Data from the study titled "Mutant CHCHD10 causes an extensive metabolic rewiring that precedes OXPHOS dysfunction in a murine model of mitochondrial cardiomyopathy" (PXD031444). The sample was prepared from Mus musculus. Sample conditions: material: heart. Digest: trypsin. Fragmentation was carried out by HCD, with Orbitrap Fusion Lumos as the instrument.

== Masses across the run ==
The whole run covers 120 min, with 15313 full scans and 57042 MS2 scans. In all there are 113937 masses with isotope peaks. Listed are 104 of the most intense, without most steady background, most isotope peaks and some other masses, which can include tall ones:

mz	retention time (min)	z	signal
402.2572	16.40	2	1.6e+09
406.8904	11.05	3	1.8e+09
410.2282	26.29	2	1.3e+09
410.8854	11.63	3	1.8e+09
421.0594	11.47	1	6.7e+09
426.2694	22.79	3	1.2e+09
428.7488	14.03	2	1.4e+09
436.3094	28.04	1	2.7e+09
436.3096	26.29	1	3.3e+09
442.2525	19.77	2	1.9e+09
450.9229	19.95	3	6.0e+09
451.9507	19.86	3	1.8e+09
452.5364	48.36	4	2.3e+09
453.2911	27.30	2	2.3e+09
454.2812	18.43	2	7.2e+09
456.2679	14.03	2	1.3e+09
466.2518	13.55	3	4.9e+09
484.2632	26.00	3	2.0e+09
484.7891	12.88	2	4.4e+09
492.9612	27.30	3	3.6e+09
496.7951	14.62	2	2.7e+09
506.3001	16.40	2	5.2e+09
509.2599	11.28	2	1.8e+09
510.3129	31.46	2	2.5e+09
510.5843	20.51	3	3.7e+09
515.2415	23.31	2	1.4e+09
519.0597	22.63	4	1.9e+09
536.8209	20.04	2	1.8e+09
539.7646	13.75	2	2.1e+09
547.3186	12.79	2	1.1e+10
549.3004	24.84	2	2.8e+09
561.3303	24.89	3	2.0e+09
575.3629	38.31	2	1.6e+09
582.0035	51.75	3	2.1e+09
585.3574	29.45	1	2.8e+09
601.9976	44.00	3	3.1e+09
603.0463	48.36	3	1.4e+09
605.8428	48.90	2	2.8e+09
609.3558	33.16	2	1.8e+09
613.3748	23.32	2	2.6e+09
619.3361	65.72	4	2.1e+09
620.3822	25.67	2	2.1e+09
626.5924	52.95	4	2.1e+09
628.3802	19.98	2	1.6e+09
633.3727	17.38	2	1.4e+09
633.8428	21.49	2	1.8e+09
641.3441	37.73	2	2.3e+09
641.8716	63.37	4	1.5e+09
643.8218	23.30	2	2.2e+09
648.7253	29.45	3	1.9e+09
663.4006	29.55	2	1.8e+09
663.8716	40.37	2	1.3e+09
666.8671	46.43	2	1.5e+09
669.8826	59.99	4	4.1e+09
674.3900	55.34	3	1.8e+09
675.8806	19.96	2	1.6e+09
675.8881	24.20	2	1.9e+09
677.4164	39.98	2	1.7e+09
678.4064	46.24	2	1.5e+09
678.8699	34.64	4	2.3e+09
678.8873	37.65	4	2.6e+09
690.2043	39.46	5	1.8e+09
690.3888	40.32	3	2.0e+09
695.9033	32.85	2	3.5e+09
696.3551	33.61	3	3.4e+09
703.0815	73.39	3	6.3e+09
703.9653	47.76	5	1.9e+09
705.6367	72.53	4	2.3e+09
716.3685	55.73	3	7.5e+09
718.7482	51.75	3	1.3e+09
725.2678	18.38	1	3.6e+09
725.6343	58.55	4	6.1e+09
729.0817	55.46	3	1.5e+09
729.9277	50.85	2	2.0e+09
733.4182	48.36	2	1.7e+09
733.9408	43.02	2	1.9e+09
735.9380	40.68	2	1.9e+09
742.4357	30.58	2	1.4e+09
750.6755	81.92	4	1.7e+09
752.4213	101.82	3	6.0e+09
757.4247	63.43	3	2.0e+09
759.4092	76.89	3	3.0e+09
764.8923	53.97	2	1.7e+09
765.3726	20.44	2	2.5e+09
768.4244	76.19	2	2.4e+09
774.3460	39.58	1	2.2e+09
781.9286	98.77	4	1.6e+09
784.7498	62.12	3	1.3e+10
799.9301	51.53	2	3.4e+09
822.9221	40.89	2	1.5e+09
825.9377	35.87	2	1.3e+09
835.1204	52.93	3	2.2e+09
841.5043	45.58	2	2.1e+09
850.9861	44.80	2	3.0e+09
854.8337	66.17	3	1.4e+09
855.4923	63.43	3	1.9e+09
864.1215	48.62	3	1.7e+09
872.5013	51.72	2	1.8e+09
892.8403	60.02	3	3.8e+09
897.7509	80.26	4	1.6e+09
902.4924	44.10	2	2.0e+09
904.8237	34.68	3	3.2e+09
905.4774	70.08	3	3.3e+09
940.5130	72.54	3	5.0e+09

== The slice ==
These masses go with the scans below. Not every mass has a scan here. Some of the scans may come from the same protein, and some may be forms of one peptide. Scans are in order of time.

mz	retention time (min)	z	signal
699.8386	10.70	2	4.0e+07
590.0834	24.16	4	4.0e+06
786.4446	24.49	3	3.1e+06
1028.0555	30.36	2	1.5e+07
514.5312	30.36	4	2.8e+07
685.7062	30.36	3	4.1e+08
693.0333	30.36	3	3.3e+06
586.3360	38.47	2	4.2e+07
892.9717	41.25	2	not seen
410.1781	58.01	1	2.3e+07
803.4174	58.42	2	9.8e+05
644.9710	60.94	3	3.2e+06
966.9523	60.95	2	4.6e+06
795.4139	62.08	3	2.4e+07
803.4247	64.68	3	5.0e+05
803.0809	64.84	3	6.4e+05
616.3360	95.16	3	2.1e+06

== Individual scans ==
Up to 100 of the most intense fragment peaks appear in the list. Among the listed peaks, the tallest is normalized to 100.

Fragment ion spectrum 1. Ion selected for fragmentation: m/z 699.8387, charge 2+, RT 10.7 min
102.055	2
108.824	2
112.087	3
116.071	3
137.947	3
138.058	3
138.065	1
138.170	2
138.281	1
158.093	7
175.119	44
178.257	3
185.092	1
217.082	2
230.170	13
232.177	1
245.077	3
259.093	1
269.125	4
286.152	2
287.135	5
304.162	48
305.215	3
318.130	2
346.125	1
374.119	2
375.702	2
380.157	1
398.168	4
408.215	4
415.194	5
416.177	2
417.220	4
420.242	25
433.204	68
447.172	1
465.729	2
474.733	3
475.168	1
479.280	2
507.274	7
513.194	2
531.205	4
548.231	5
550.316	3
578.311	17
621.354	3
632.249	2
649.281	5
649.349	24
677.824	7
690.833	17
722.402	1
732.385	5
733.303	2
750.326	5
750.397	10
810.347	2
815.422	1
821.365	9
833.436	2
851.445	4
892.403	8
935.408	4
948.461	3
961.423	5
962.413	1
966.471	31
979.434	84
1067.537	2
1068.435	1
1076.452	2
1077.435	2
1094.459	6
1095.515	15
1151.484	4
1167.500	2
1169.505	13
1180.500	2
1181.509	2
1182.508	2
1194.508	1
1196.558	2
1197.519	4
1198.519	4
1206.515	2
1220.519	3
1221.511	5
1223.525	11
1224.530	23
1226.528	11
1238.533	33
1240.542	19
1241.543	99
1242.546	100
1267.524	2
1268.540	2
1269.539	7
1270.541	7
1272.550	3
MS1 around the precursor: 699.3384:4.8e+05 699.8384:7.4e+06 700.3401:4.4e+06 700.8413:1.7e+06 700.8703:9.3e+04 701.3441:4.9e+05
Best match: (+304.21)-DSAATTDEER (firm)
Protein: DNA damage-binding protein 1 (Ddb1, Q3U1J4)
Ion assignments:
102.055,E immonium
112.087,R-NH3 immonium
158.093,y1-NH3
175.119,y1
217.082,int. TD
245.077,int. DE
259.093,int. EE
286.152,y2-H2O
287.135,y2-NH3
304.162,y2
305.215,intact tag
318.130,int. TTD
346.125,int. TDE
374.119,int. DEE
415.194,y3-H2O
416.177,y3-NH3
420.242,b1
433.204,y3
447.172,int. TTDE
475.168,int. TDEE
479.280,a2
507.274,b2
531.205,y4-NH3
548.231,y4
550.316,a3
578.311,b3
621.354,a4
632.249,y5-NH3
649.281,y5
649.349,b4
690.833,parent-H2O²⁺
722.402,a5
732.385,b5-H2O
733.303,y6-NH3
750.326,y6
750.397,b5
821.365,y7
833.436,b6-H2O
851.445,b6
892.403,y8
948.461,b7-H2O
961.423,y9-H2O
962.413,y9-NH3
966.471,b7
979.434,y9
1095.515,b8

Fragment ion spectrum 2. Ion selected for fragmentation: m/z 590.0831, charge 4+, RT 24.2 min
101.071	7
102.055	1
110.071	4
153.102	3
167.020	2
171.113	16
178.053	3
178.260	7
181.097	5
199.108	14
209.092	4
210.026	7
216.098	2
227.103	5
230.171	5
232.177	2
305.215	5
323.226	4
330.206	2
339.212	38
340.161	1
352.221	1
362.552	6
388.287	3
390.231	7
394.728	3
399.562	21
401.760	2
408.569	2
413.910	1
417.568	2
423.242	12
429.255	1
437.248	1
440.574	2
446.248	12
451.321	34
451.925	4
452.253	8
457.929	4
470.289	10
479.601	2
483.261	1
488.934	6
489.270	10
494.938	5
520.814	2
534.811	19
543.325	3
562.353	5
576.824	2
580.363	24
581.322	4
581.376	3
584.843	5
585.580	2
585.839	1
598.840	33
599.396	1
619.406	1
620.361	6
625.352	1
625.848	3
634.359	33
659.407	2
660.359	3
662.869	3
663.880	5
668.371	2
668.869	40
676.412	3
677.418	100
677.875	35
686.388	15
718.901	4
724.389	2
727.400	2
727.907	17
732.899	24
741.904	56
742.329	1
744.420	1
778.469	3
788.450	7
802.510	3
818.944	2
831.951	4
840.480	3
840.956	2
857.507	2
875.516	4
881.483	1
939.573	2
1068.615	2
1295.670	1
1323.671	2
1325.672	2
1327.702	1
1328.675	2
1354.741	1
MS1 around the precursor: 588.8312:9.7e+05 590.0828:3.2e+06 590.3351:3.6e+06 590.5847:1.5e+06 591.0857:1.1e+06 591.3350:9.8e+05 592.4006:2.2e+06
Best match: (+304.21)-LRVEHEQASQPTPEK(+304.21) (firm)
Protein: Dystrobrevin alpha (Dtna, Q9D2N4)
Ion assignments:
101.071,Q immonium
102.055,E immonium
110.071,H immonium
171.113,int. PT-CO
181.097,int. PT-H2O
199.108,int. PT
209.092,int. PE-H2O
216.098,int. SQ
227.103,int. PE
305.215,intact tag
330.206,y3-H2O²⁺
339.212,y3²⁺
399.562,b7³⁺
401.760,b4²⁺
423.242,b8³⁺
429.255,y5-H2O²⁺
451.321,y1
452.253,b9³⁺
470.289,b5²⁺
494.938,b10³⁺
534.811,b6²⁺
562.353,y2-H2O
580.363,y2
581.322,y8²⁺
585.580,parent-H2O⁴⁺
598.840,b7²⁺
625.352,b8-H2O²⁺
625.848,b8-NH3²⁺
634.359,b8²⁺
659.407,y3-H2O
668.869,b9-H2O²⁺
677.418,y3
677.875,b9²⁺
732.899,b10-H2O²⁺
741.904,b10²⁺
778.469,y4
802.510,b4
831.951,b12-H2O²⁺
840.956,b12²⁺
857.507,y5-H2O
875.516,y5
939.573,b5
1068.615,b6
1354.741,b9

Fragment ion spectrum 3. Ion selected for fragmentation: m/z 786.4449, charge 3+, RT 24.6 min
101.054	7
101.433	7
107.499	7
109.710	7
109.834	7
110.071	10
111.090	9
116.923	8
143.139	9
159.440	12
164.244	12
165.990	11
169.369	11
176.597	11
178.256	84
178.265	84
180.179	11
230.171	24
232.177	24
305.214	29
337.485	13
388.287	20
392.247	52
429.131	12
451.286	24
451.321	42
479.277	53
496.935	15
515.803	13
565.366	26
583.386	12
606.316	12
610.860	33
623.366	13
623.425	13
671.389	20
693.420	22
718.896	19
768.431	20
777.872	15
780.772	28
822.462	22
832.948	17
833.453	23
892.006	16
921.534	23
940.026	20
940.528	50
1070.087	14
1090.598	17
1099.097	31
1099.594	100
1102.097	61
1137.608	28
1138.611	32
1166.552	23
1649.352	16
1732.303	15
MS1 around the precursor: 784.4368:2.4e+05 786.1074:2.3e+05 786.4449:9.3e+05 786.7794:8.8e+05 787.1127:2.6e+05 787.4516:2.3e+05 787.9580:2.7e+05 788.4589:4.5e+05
Best match: (+304.21)-SSPPK(+304.21)DSEVEQNK(+304.21) (firm)
Protein: Dystrobrevin alpha (Dtna, Q9D2N4)
Ion assignments:
305.214,intact tag
392.247,b1
451.286,a2
451.321,y1
479.277,b2
565.366,y2
610.860,b6²⁺
693.420,y3
718.896,b8²⁺
768.431,b9²⁺
780.772,parent-NH3³⁺
822.462,y4
832.948,b10²⁺
833.453,b10²⁺ 13C
921.534,y5
940.026,y11²⁺
1137.608,y7
1138.611,y7 13C

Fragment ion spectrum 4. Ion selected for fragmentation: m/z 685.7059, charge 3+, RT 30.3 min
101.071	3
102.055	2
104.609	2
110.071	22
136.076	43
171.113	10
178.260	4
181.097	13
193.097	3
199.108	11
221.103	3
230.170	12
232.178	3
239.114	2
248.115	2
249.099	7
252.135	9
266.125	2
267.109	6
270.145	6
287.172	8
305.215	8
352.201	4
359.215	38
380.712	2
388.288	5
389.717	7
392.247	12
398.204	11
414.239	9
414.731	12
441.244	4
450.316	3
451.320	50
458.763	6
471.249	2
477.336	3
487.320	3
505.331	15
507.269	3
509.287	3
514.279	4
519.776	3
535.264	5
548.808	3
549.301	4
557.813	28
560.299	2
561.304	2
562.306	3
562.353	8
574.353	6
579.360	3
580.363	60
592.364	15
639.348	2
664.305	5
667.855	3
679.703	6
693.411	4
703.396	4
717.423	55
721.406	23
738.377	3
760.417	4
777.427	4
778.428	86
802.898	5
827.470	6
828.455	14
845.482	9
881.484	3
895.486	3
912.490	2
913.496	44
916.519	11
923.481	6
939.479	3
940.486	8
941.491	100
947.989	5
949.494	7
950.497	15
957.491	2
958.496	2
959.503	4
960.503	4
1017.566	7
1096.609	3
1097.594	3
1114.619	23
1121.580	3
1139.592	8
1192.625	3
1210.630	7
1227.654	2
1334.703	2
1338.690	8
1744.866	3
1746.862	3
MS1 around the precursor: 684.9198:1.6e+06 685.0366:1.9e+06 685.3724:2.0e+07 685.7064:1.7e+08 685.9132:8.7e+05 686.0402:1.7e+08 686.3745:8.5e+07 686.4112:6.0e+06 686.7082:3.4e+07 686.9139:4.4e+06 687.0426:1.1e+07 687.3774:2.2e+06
Best match: (+304.21)-SLSEGYPTAQHEK(+304.21) (firm)
Protein: Very long-chain specific acyl-CoA dehydrogenase, mitochondrial (Acadvl, P50544)
Ion assignments:
101.071,Q immonium
102.055,E immonium
110.071,H immonium
136.076,Y immonium
171.113,int. PT-CO
181.097,int. PT-H2O
199.108,int. PT
239.114,int. HE-CO
249.099,int. HE-H2O
252.135,int. PTA-H2O
266.125,int. QH
267.109,int. HE
270.145,int. PTA
305.215,intact tag
359.215,y3²⁺
392.247,b1
398.204,int. PTAQ
414.239,y4-H2O²⁺
414.731,y4-NH3²⁺
451.320,y1
458.763,y5²⁺
477.336,a2
487.320,b2-H2O
505.331,b2
509.287,y6²⁺
535.264,int. PTAQH
548.808,y7-H2O²⁺
549.301,y7-NH3²⁺
557.813,y7²⁺
562.353,y2-H2O
574.353,b3-H2O
580.363,y2
592.364,b3
639.348,y8²⁺
664.305,int. PTAQHE
667.855,y9²⁺
679.703,parent-H2O³⁺
693.411,a4
703.396,b4-H2O
717.423,y3
721.406,b4
738.377,b11²⁺
760.417,b5-H2O
778.428,b5
802.898,b12²⁺
827.470,y4-H2O
828.455,y4-NH3
845.482,y4
913.496,a6
916.519,y5
923.481,b6-H2O
941.491,b6
1017.566,y6
1096.609,y7-H2O
1097.594,y7-NH3
1114.619,y7
1121.580,b8-H2O
1139.592,b8
1192.625,b9-H2O
1210.630,b9
1334.703,y9
1338.690,b10

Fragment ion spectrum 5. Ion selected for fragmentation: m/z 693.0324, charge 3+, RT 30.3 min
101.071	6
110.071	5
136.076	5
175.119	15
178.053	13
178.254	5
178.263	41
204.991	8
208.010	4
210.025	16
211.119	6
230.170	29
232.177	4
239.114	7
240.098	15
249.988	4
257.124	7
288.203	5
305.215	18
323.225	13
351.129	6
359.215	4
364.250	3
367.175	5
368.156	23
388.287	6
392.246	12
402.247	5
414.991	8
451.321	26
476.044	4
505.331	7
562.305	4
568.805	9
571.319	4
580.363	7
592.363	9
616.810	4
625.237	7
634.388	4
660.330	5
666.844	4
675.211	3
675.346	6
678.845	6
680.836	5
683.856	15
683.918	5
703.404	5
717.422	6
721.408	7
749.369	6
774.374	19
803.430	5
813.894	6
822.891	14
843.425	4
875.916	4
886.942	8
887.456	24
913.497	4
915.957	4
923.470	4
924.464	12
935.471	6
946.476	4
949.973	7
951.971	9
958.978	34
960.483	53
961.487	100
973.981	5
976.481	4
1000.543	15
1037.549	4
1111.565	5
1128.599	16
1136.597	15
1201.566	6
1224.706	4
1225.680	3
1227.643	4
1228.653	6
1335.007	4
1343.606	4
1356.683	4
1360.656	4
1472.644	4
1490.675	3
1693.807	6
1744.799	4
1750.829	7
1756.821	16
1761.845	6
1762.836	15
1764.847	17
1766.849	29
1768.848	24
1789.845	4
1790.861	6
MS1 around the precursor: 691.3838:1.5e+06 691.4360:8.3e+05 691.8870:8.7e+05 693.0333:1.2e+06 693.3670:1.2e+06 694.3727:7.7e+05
Best match: not identified

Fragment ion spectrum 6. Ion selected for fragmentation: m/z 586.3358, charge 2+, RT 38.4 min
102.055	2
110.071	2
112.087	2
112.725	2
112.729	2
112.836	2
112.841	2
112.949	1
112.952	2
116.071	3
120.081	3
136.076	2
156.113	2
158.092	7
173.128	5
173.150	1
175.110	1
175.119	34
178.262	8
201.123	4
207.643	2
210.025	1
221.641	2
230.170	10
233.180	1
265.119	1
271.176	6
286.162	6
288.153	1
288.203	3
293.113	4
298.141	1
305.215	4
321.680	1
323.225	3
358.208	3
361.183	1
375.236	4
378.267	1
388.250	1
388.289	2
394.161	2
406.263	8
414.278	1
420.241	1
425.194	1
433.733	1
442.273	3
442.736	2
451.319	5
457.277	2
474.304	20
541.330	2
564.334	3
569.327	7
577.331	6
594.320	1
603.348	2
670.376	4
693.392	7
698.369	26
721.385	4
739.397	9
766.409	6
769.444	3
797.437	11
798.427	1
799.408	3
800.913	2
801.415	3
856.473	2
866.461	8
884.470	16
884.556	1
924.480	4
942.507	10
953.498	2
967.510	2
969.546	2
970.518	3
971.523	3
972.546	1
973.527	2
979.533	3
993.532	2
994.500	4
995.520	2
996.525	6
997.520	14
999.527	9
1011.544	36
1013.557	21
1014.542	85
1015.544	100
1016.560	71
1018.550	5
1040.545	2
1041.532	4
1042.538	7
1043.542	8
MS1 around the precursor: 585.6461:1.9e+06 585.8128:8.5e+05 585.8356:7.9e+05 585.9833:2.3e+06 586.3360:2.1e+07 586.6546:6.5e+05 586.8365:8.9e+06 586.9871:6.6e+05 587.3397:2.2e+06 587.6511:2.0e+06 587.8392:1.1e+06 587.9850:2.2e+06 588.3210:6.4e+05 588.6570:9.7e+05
Best match: (+304.21)-TYEVSLR (firm)
Protein: DNA damage-binding protein 1 (Ddb1, Q3U1J4)
Ion assignments:
102.055,E immonium
112.087,R-NH3 immonium
136.076,Y immonium
158.092,y1-NH3
175.119,y1
271.176,y2-NH3
288.203,y2
305.215,intact tag
358.208,y3-NH3
375.236,y3
378.267,a1
406.263,b1
457.277,y4-NH3
474.304,y4
541.330,a2
569.327,b2
577.331,parent-H2O²⁺
603.348,y5
670.376,a3
698.369,b3
766.409,y6
769.444,a4
797.437,b4
856.473,a5
866.461,b5-H2O
884.470,b5

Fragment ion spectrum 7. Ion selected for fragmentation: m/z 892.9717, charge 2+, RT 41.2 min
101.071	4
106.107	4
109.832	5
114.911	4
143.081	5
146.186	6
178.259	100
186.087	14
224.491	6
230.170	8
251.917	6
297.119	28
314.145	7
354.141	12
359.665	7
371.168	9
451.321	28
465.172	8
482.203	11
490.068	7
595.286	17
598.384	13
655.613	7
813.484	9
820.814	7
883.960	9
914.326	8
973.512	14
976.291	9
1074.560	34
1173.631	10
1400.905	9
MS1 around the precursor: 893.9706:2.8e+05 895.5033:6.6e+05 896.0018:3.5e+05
Best match: QGQGQLVTC(+57.02)SGAFK(+304.21) (firm)
Protein: DNA damage-binding protein 1 (Ddb1, Q3U1J4)
Ion assignments:
101.071,a1
186.087,b2
297.119,b3-NH3
314.145,b3
354.141,b4-NH3
371.168,b4
451.321,y1
482.203,b5-NH3
595.286,b6-NH3
598.384,y2
813.484,y5
883.960,parent-H2O²⁺
973.512,y6
1074.560,y7
1173.631,y8

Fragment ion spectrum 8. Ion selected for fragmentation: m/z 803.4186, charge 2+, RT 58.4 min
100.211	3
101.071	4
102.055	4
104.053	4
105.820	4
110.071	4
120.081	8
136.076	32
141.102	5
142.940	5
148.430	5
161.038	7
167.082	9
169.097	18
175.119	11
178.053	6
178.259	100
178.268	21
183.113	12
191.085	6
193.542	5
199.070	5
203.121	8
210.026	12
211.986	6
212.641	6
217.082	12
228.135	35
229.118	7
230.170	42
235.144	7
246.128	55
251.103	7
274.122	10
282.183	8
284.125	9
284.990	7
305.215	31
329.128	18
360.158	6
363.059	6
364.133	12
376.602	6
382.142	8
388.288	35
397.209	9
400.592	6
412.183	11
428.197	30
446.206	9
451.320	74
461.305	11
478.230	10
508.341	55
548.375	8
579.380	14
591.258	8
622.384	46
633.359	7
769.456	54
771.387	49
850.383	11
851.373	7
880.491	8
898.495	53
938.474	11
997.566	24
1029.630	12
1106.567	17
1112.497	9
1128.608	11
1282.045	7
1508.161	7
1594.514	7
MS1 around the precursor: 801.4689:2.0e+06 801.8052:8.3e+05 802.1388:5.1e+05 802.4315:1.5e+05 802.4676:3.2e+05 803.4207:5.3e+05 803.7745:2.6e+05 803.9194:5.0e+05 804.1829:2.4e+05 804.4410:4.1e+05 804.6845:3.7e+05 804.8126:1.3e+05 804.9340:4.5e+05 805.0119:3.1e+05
Best match: GAVYSMVEFNGK(+304.21) (firm)
Protein: DNA damage-binding protein 1 (Ddb1, Q3U1J4)
Ion assignments:
101.071,a2
102.055,E immonium
104.053,M immonium
120.081,F immonium
136.076,Y immonium
228.135,b3
305.215,intact tag
360.158,int. MVE
364.133,int. YSM-H2O
382.142,int. YSM
451.320,y1
478.230,b5
508.341,y2
591.258,b6-H2O
622.384,y3
769.456,y4
880.491,y5-H2O
898.495,y5
997.566,y6
1128.608,y7

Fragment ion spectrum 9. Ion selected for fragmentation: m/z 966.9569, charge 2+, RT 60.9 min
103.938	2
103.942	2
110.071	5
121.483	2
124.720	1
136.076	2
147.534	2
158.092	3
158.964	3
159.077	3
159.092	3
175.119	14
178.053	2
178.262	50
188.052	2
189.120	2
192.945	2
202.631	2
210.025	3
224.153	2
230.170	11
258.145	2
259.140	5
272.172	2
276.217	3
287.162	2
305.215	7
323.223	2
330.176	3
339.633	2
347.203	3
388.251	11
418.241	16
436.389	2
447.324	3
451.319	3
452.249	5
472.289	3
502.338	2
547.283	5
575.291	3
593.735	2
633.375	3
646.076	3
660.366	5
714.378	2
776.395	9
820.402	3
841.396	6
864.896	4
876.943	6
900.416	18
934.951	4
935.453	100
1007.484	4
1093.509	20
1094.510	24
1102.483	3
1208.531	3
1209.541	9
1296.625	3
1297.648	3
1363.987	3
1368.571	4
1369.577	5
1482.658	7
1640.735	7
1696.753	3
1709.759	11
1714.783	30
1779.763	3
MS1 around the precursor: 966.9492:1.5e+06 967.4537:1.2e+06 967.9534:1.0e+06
Best match: (+304.21)-M(+15.99)LC(+57.02)DSWC(+57.02)IEAATR (firm)
Protein: Very long-chain specific acyl-CoA dehydrogenase, mitochondrial (Acadvl, P50544)
Ion assignments:
158.092,y1-NH3
159.092,W immonium
175.119,y1
259.140,y2-NH3
305.215,intact tag
330.176,y3-NH3
347.203,y3
418.241,y4
452.249,b1
547.283,y5
660.366,y6
776.395,b4-CH4SO
820.402,y7
934.951,parent-CH4SO²⁺
1093.509,y9
1094.510,y9 13C
1208.531,y10
1209.541,b7-CH4SO
1368.571,y11
1369.577,y11 13C

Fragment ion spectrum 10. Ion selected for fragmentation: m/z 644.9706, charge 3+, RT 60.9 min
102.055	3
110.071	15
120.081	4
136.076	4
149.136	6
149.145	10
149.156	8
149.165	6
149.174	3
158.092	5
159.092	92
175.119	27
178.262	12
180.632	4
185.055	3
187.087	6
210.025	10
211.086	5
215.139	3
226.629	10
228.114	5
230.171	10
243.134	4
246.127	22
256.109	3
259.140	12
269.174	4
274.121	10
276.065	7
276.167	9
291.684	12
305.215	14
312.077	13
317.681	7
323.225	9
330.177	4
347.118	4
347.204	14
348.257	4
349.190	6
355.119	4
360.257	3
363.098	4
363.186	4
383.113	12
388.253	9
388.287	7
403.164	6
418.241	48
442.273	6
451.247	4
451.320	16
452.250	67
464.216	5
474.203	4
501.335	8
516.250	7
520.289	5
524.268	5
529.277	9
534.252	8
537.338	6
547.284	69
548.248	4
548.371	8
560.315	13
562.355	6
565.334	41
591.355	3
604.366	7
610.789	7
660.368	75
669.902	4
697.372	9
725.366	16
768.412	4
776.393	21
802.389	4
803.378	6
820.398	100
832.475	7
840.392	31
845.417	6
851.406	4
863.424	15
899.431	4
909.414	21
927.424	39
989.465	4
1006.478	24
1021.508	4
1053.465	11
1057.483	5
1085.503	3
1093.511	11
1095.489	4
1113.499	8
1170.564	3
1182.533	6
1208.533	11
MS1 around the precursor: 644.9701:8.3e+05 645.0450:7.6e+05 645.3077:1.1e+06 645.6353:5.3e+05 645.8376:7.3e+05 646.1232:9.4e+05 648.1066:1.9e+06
The same neutral mass as scan 9, in a different charge state and at about the same time. Shared peaks include that scan's y1, y3, y4, y5, y6, y7, y9 and y10.
Best match: (+304.21)-M(+15.99)LC(+57.02)DSWC(+57.02)IEAATR (firm)
Protein: Very long-chain specific acyl-CoA dehydrogenase, mitochondrial (Acadvl, P50544)
Ion assignments:
102.055,E immonium
158.092,y1-NH3
159.092,W immonium
175.119,y1
215.139,int. IE-CO
243.134,int. IE
246.127,int. LC(+57.02)-CO
259.140,y2-NH3
274.121,int. LC(+57.02)
276.065,int. C(+57.02)D
276.167,y2
305.215,intact tag
330.177,y3-NH3
347.118,int. WC(+57.02)
347.204,y3
363.098,int. C(+57.02)DS
403.164,int. C(+57.02)IE
418.241,y4
452.250,b1
474.203,int. C(+57.02)IEA
501.335,b2-CH4SO
529.277,y5-H2O
537.338,a2
547.284,y5
565.334,b2
660.368,y6
697.372,a3
725.366,b3
776.393,b4-CH4SO
802.389,y7-H2O
803.378,y7-NH3
820.398,y7
840.392,b4
863.424,b5-CH4SO
899.431,a5
909.414,b5-H2O
927.424,b5
1006.478,y8
1085.503,a6
1093.511,y9
1095.489,b6-H2O
1113.499,b6
1208.533,y10

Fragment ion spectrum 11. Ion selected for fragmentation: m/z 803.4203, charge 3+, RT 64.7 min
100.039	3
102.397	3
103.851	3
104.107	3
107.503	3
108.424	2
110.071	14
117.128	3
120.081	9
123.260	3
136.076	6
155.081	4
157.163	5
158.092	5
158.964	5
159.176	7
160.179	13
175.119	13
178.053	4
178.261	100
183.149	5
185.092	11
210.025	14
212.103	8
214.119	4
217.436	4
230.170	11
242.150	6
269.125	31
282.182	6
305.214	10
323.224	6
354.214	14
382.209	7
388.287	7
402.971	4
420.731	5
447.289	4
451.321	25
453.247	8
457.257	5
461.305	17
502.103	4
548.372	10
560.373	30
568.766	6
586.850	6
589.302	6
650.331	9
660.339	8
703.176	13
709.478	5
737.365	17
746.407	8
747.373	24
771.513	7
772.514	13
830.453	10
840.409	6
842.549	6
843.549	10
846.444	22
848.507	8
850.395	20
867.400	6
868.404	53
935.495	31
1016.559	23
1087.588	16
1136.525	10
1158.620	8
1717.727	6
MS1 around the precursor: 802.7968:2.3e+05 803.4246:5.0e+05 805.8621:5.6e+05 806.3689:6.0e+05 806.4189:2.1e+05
Best match: (+304.21)-SEESMPGGGLAAGLVSANSNVR as its M+1 isotope (good)
Protein: Ral GTPase-activating protein subunit alpha-1 (Ralgapa1, Q6GYP7)
Ion assignments:
158.092,y1-NH3
175.119,y1
212.103,int. PGG
242.150,int. GLA
269.125,int. PGGG
305.214,intact tag
382.209,int. PGGGL
453.247,int. PGGGLA
457.257,y4-H2O
589.302,y5
650.331,b3
660.339,y6
737.365,b4
747.373,y7
840.409,a5
846.444,y8
850.395,b5-H2O
868.404,b5
1016.559,y10
1087.588,y11
1136.525,b9
1158.620,y12

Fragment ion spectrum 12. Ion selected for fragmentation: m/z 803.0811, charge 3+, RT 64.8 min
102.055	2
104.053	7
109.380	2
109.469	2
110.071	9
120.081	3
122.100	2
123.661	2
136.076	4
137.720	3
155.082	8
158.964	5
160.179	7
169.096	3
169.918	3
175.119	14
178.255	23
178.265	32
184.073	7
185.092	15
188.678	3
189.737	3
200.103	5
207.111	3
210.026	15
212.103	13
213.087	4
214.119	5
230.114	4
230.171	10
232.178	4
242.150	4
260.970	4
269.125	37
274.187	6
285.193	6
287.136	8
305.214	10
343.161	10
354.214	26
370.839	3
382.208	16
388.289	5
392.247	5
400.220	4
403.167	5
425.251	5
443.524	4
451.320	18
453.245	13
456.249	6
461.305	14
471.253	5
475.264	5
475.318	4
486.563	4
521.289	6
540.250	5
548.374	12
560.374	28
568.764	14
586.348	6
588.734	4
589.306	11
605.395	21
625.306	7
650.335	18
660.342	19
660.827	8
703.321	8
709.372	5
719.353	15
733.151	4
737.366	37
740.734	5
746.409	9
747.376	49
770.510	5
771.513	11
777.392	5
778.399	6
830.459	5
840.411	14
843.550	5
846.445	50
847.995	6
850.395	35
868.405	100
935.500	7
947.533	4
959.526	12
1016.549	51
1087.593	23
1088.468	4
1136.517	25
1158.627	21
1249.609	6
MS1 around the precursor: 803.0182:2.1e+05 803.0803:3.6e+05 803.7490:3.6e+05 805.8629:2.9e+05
Best match: (+304.21)-SEESMPGGGLAAGLVSANSNVR (firm)
Protein: Ral GTPase-activating protein subunit alpha-1 (Ralgapa1, Q6GYP7)
Ion assignments:
102.055,E immonium
104.053,M immonium
155.082,int. PG
175.119,y1
200.103,int. AAG
212.103,int. PGG
214.119,int. NV
242.150,int. GLA
269.125,int. PGGG
274.187,y2
305.214,intact tag
382.208,int. PGGGL
392.247,b1
453.245,int. PGGGLA
475.264,y4
521.289,b2
589.306,y5
650.335,b3
660.342,y6
709.372,a4
719.353,b4-H2O
737.366,b4
747.376,y7
840.411,a5
846.445,y8
850.395,b5-H2O
868.405,b5
959.526,y9
1016.549,y10
1087.593,y11
1136.517,b9
1158.627,y12
1249.609,b10

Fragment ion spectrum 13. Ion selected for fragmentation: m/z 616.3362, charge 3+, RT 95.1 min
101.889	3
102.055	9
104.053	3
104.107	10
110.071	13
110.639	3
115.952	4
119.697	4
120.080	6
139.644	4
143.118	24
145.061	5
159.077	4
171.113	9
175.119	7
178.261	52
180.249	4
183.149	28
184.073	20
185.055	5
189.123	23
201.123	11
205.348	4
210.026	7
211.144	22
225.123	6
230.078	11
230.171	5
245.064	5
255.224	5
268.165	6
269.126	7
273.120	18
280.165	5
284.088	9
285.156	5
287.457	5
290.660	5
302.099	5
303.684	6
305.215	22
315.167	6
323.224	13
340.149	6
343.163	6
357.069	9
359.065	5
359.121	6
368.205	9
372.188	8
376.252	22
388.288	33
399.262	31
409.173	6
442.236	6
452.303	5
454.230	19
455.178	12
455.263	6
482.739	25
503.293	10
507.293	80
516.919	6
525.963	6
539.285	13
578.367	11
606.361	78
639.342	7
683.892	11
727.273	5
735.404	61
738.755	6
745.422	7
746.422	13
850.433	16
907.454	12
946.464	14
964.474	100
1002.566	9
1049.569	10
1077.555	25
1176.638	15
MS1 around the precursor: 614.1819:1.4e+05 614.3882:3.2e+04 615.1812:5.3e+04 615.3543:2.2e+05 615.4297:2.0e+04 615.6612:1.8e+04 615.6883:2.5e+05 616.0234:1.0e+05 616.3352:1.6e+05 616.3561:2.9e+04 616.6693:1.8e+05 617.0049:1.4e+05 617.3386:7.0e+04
Best match: (+304.21)-AMVEN(+0.98)GGLVTGNPLGI (firm)
Protein: Very long-chain specific acyl-CoA dehydrogenase, mitochondrial (Acadvl, P50544)
Ion assignments:
102.055,E immonium
104.053,M immonium
159.077,int. TG
171.113,y2-H2O
183.149,int. PL-CO
189.123,y2
201.123,int. VT
211.144,int. PL
230.078,int. N(+0.98)GG
268.165,int. PLG
269.126,int. GNP
273.120,int. TGN
284.088,int. EN(+0.98)G-H2O
302.099,int. EN(+0.98)G
305.215,intact tag
343.163,int. N(+0.98)GGL
359.121,int. EN(+0.98)GG
372.188,int. VTGN
376.252,b1
399.262,y4
507.293,b2
578.367,a3
606.361,b3
735.404,b4
850.433,b5
907.454,b6
946.464,b7-H2O
964.474,b7
1049.569,a8
1077.555,b8
1176.638,b9

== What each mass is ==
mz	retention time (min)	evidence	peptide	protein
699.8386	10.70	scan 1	(+304.21)-DSAATTDEER	Ddb1
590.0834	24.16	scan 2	(+304.21)-LRVEHEQASQPTPEK(+304.21)	Dtna
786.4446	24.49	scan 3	(+304.21)-SSPPK(+304.21)DSEVEQNK(+304.21)	Dtna
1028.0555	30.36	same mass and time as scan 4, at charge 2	(+304.21)-SLSEGYPTAQHEK(+304.21)	Acadvl
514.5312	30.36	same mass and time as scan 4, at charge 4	(+304.21)-SLSEGYPTAQHEK(+304.21)	Acadvl
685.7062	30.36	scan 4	(+304.21)-SLSEGYPTAQHEK(+304.21)	Acadvl
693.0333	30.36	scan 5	unassigned	-
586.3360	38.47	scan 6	(+304.21)-TYEVSLR	Ddb1
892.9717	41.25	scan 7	QGQGQLVTC(+57.02)SGAFK(+304.21)	Ddb1
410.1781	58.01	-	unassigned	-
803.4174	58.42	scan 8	GAVYSMVEFNGK(+304.21)	Ddb1
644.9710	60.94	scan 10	(+304.21)-M(+15.99)LC(+57.02)DSWC(+57.02)IEAATR	Acadvl
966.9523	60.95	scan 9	(+304.21)-M(+15.99)LC(+57.02)DSWC(+57.02)IEAATR	Acadvl
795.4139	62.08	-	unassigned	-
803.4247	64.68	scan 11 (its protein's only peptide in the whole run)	(+304.21)-SEESMPGGGLAAGLVSANSNVR as its M+1 isotope	Ralgapa1 (rests on one peptide)
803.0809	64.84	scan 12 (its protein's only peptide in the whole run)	(+304.21)-SEESMPGGGLAAGLVSANSNVR	Ralgapa1 (rests on one peptide)
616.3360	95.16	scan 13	(+304.21)-AMVEN(+0.98)GGLVTGNPLGI	Acadvl

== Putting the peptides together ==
- Scans 1, 6, 7 and 8: 4 peptides of DNA damage-binding protein 1 (Ddb1, Q3U1J4). These scans cover residues 192-198, 370-383, 868-879 and 980-989 of its 1140 residues.
- Scans 2 and 3: 2 peptides of Dystrobrevin alpha (Dtna, Q9D2N4). These scans cover residues 362-374 and 490-504 of its 746 residues.
- Scans 4, 9, 10 and 13: 3 peptides of Very long-chain specific acyl-CoA dehydrogenase, mitochondrial (Acadvl, P50544). These scans cover residues 589-614 and 641-656 of its 656 residues.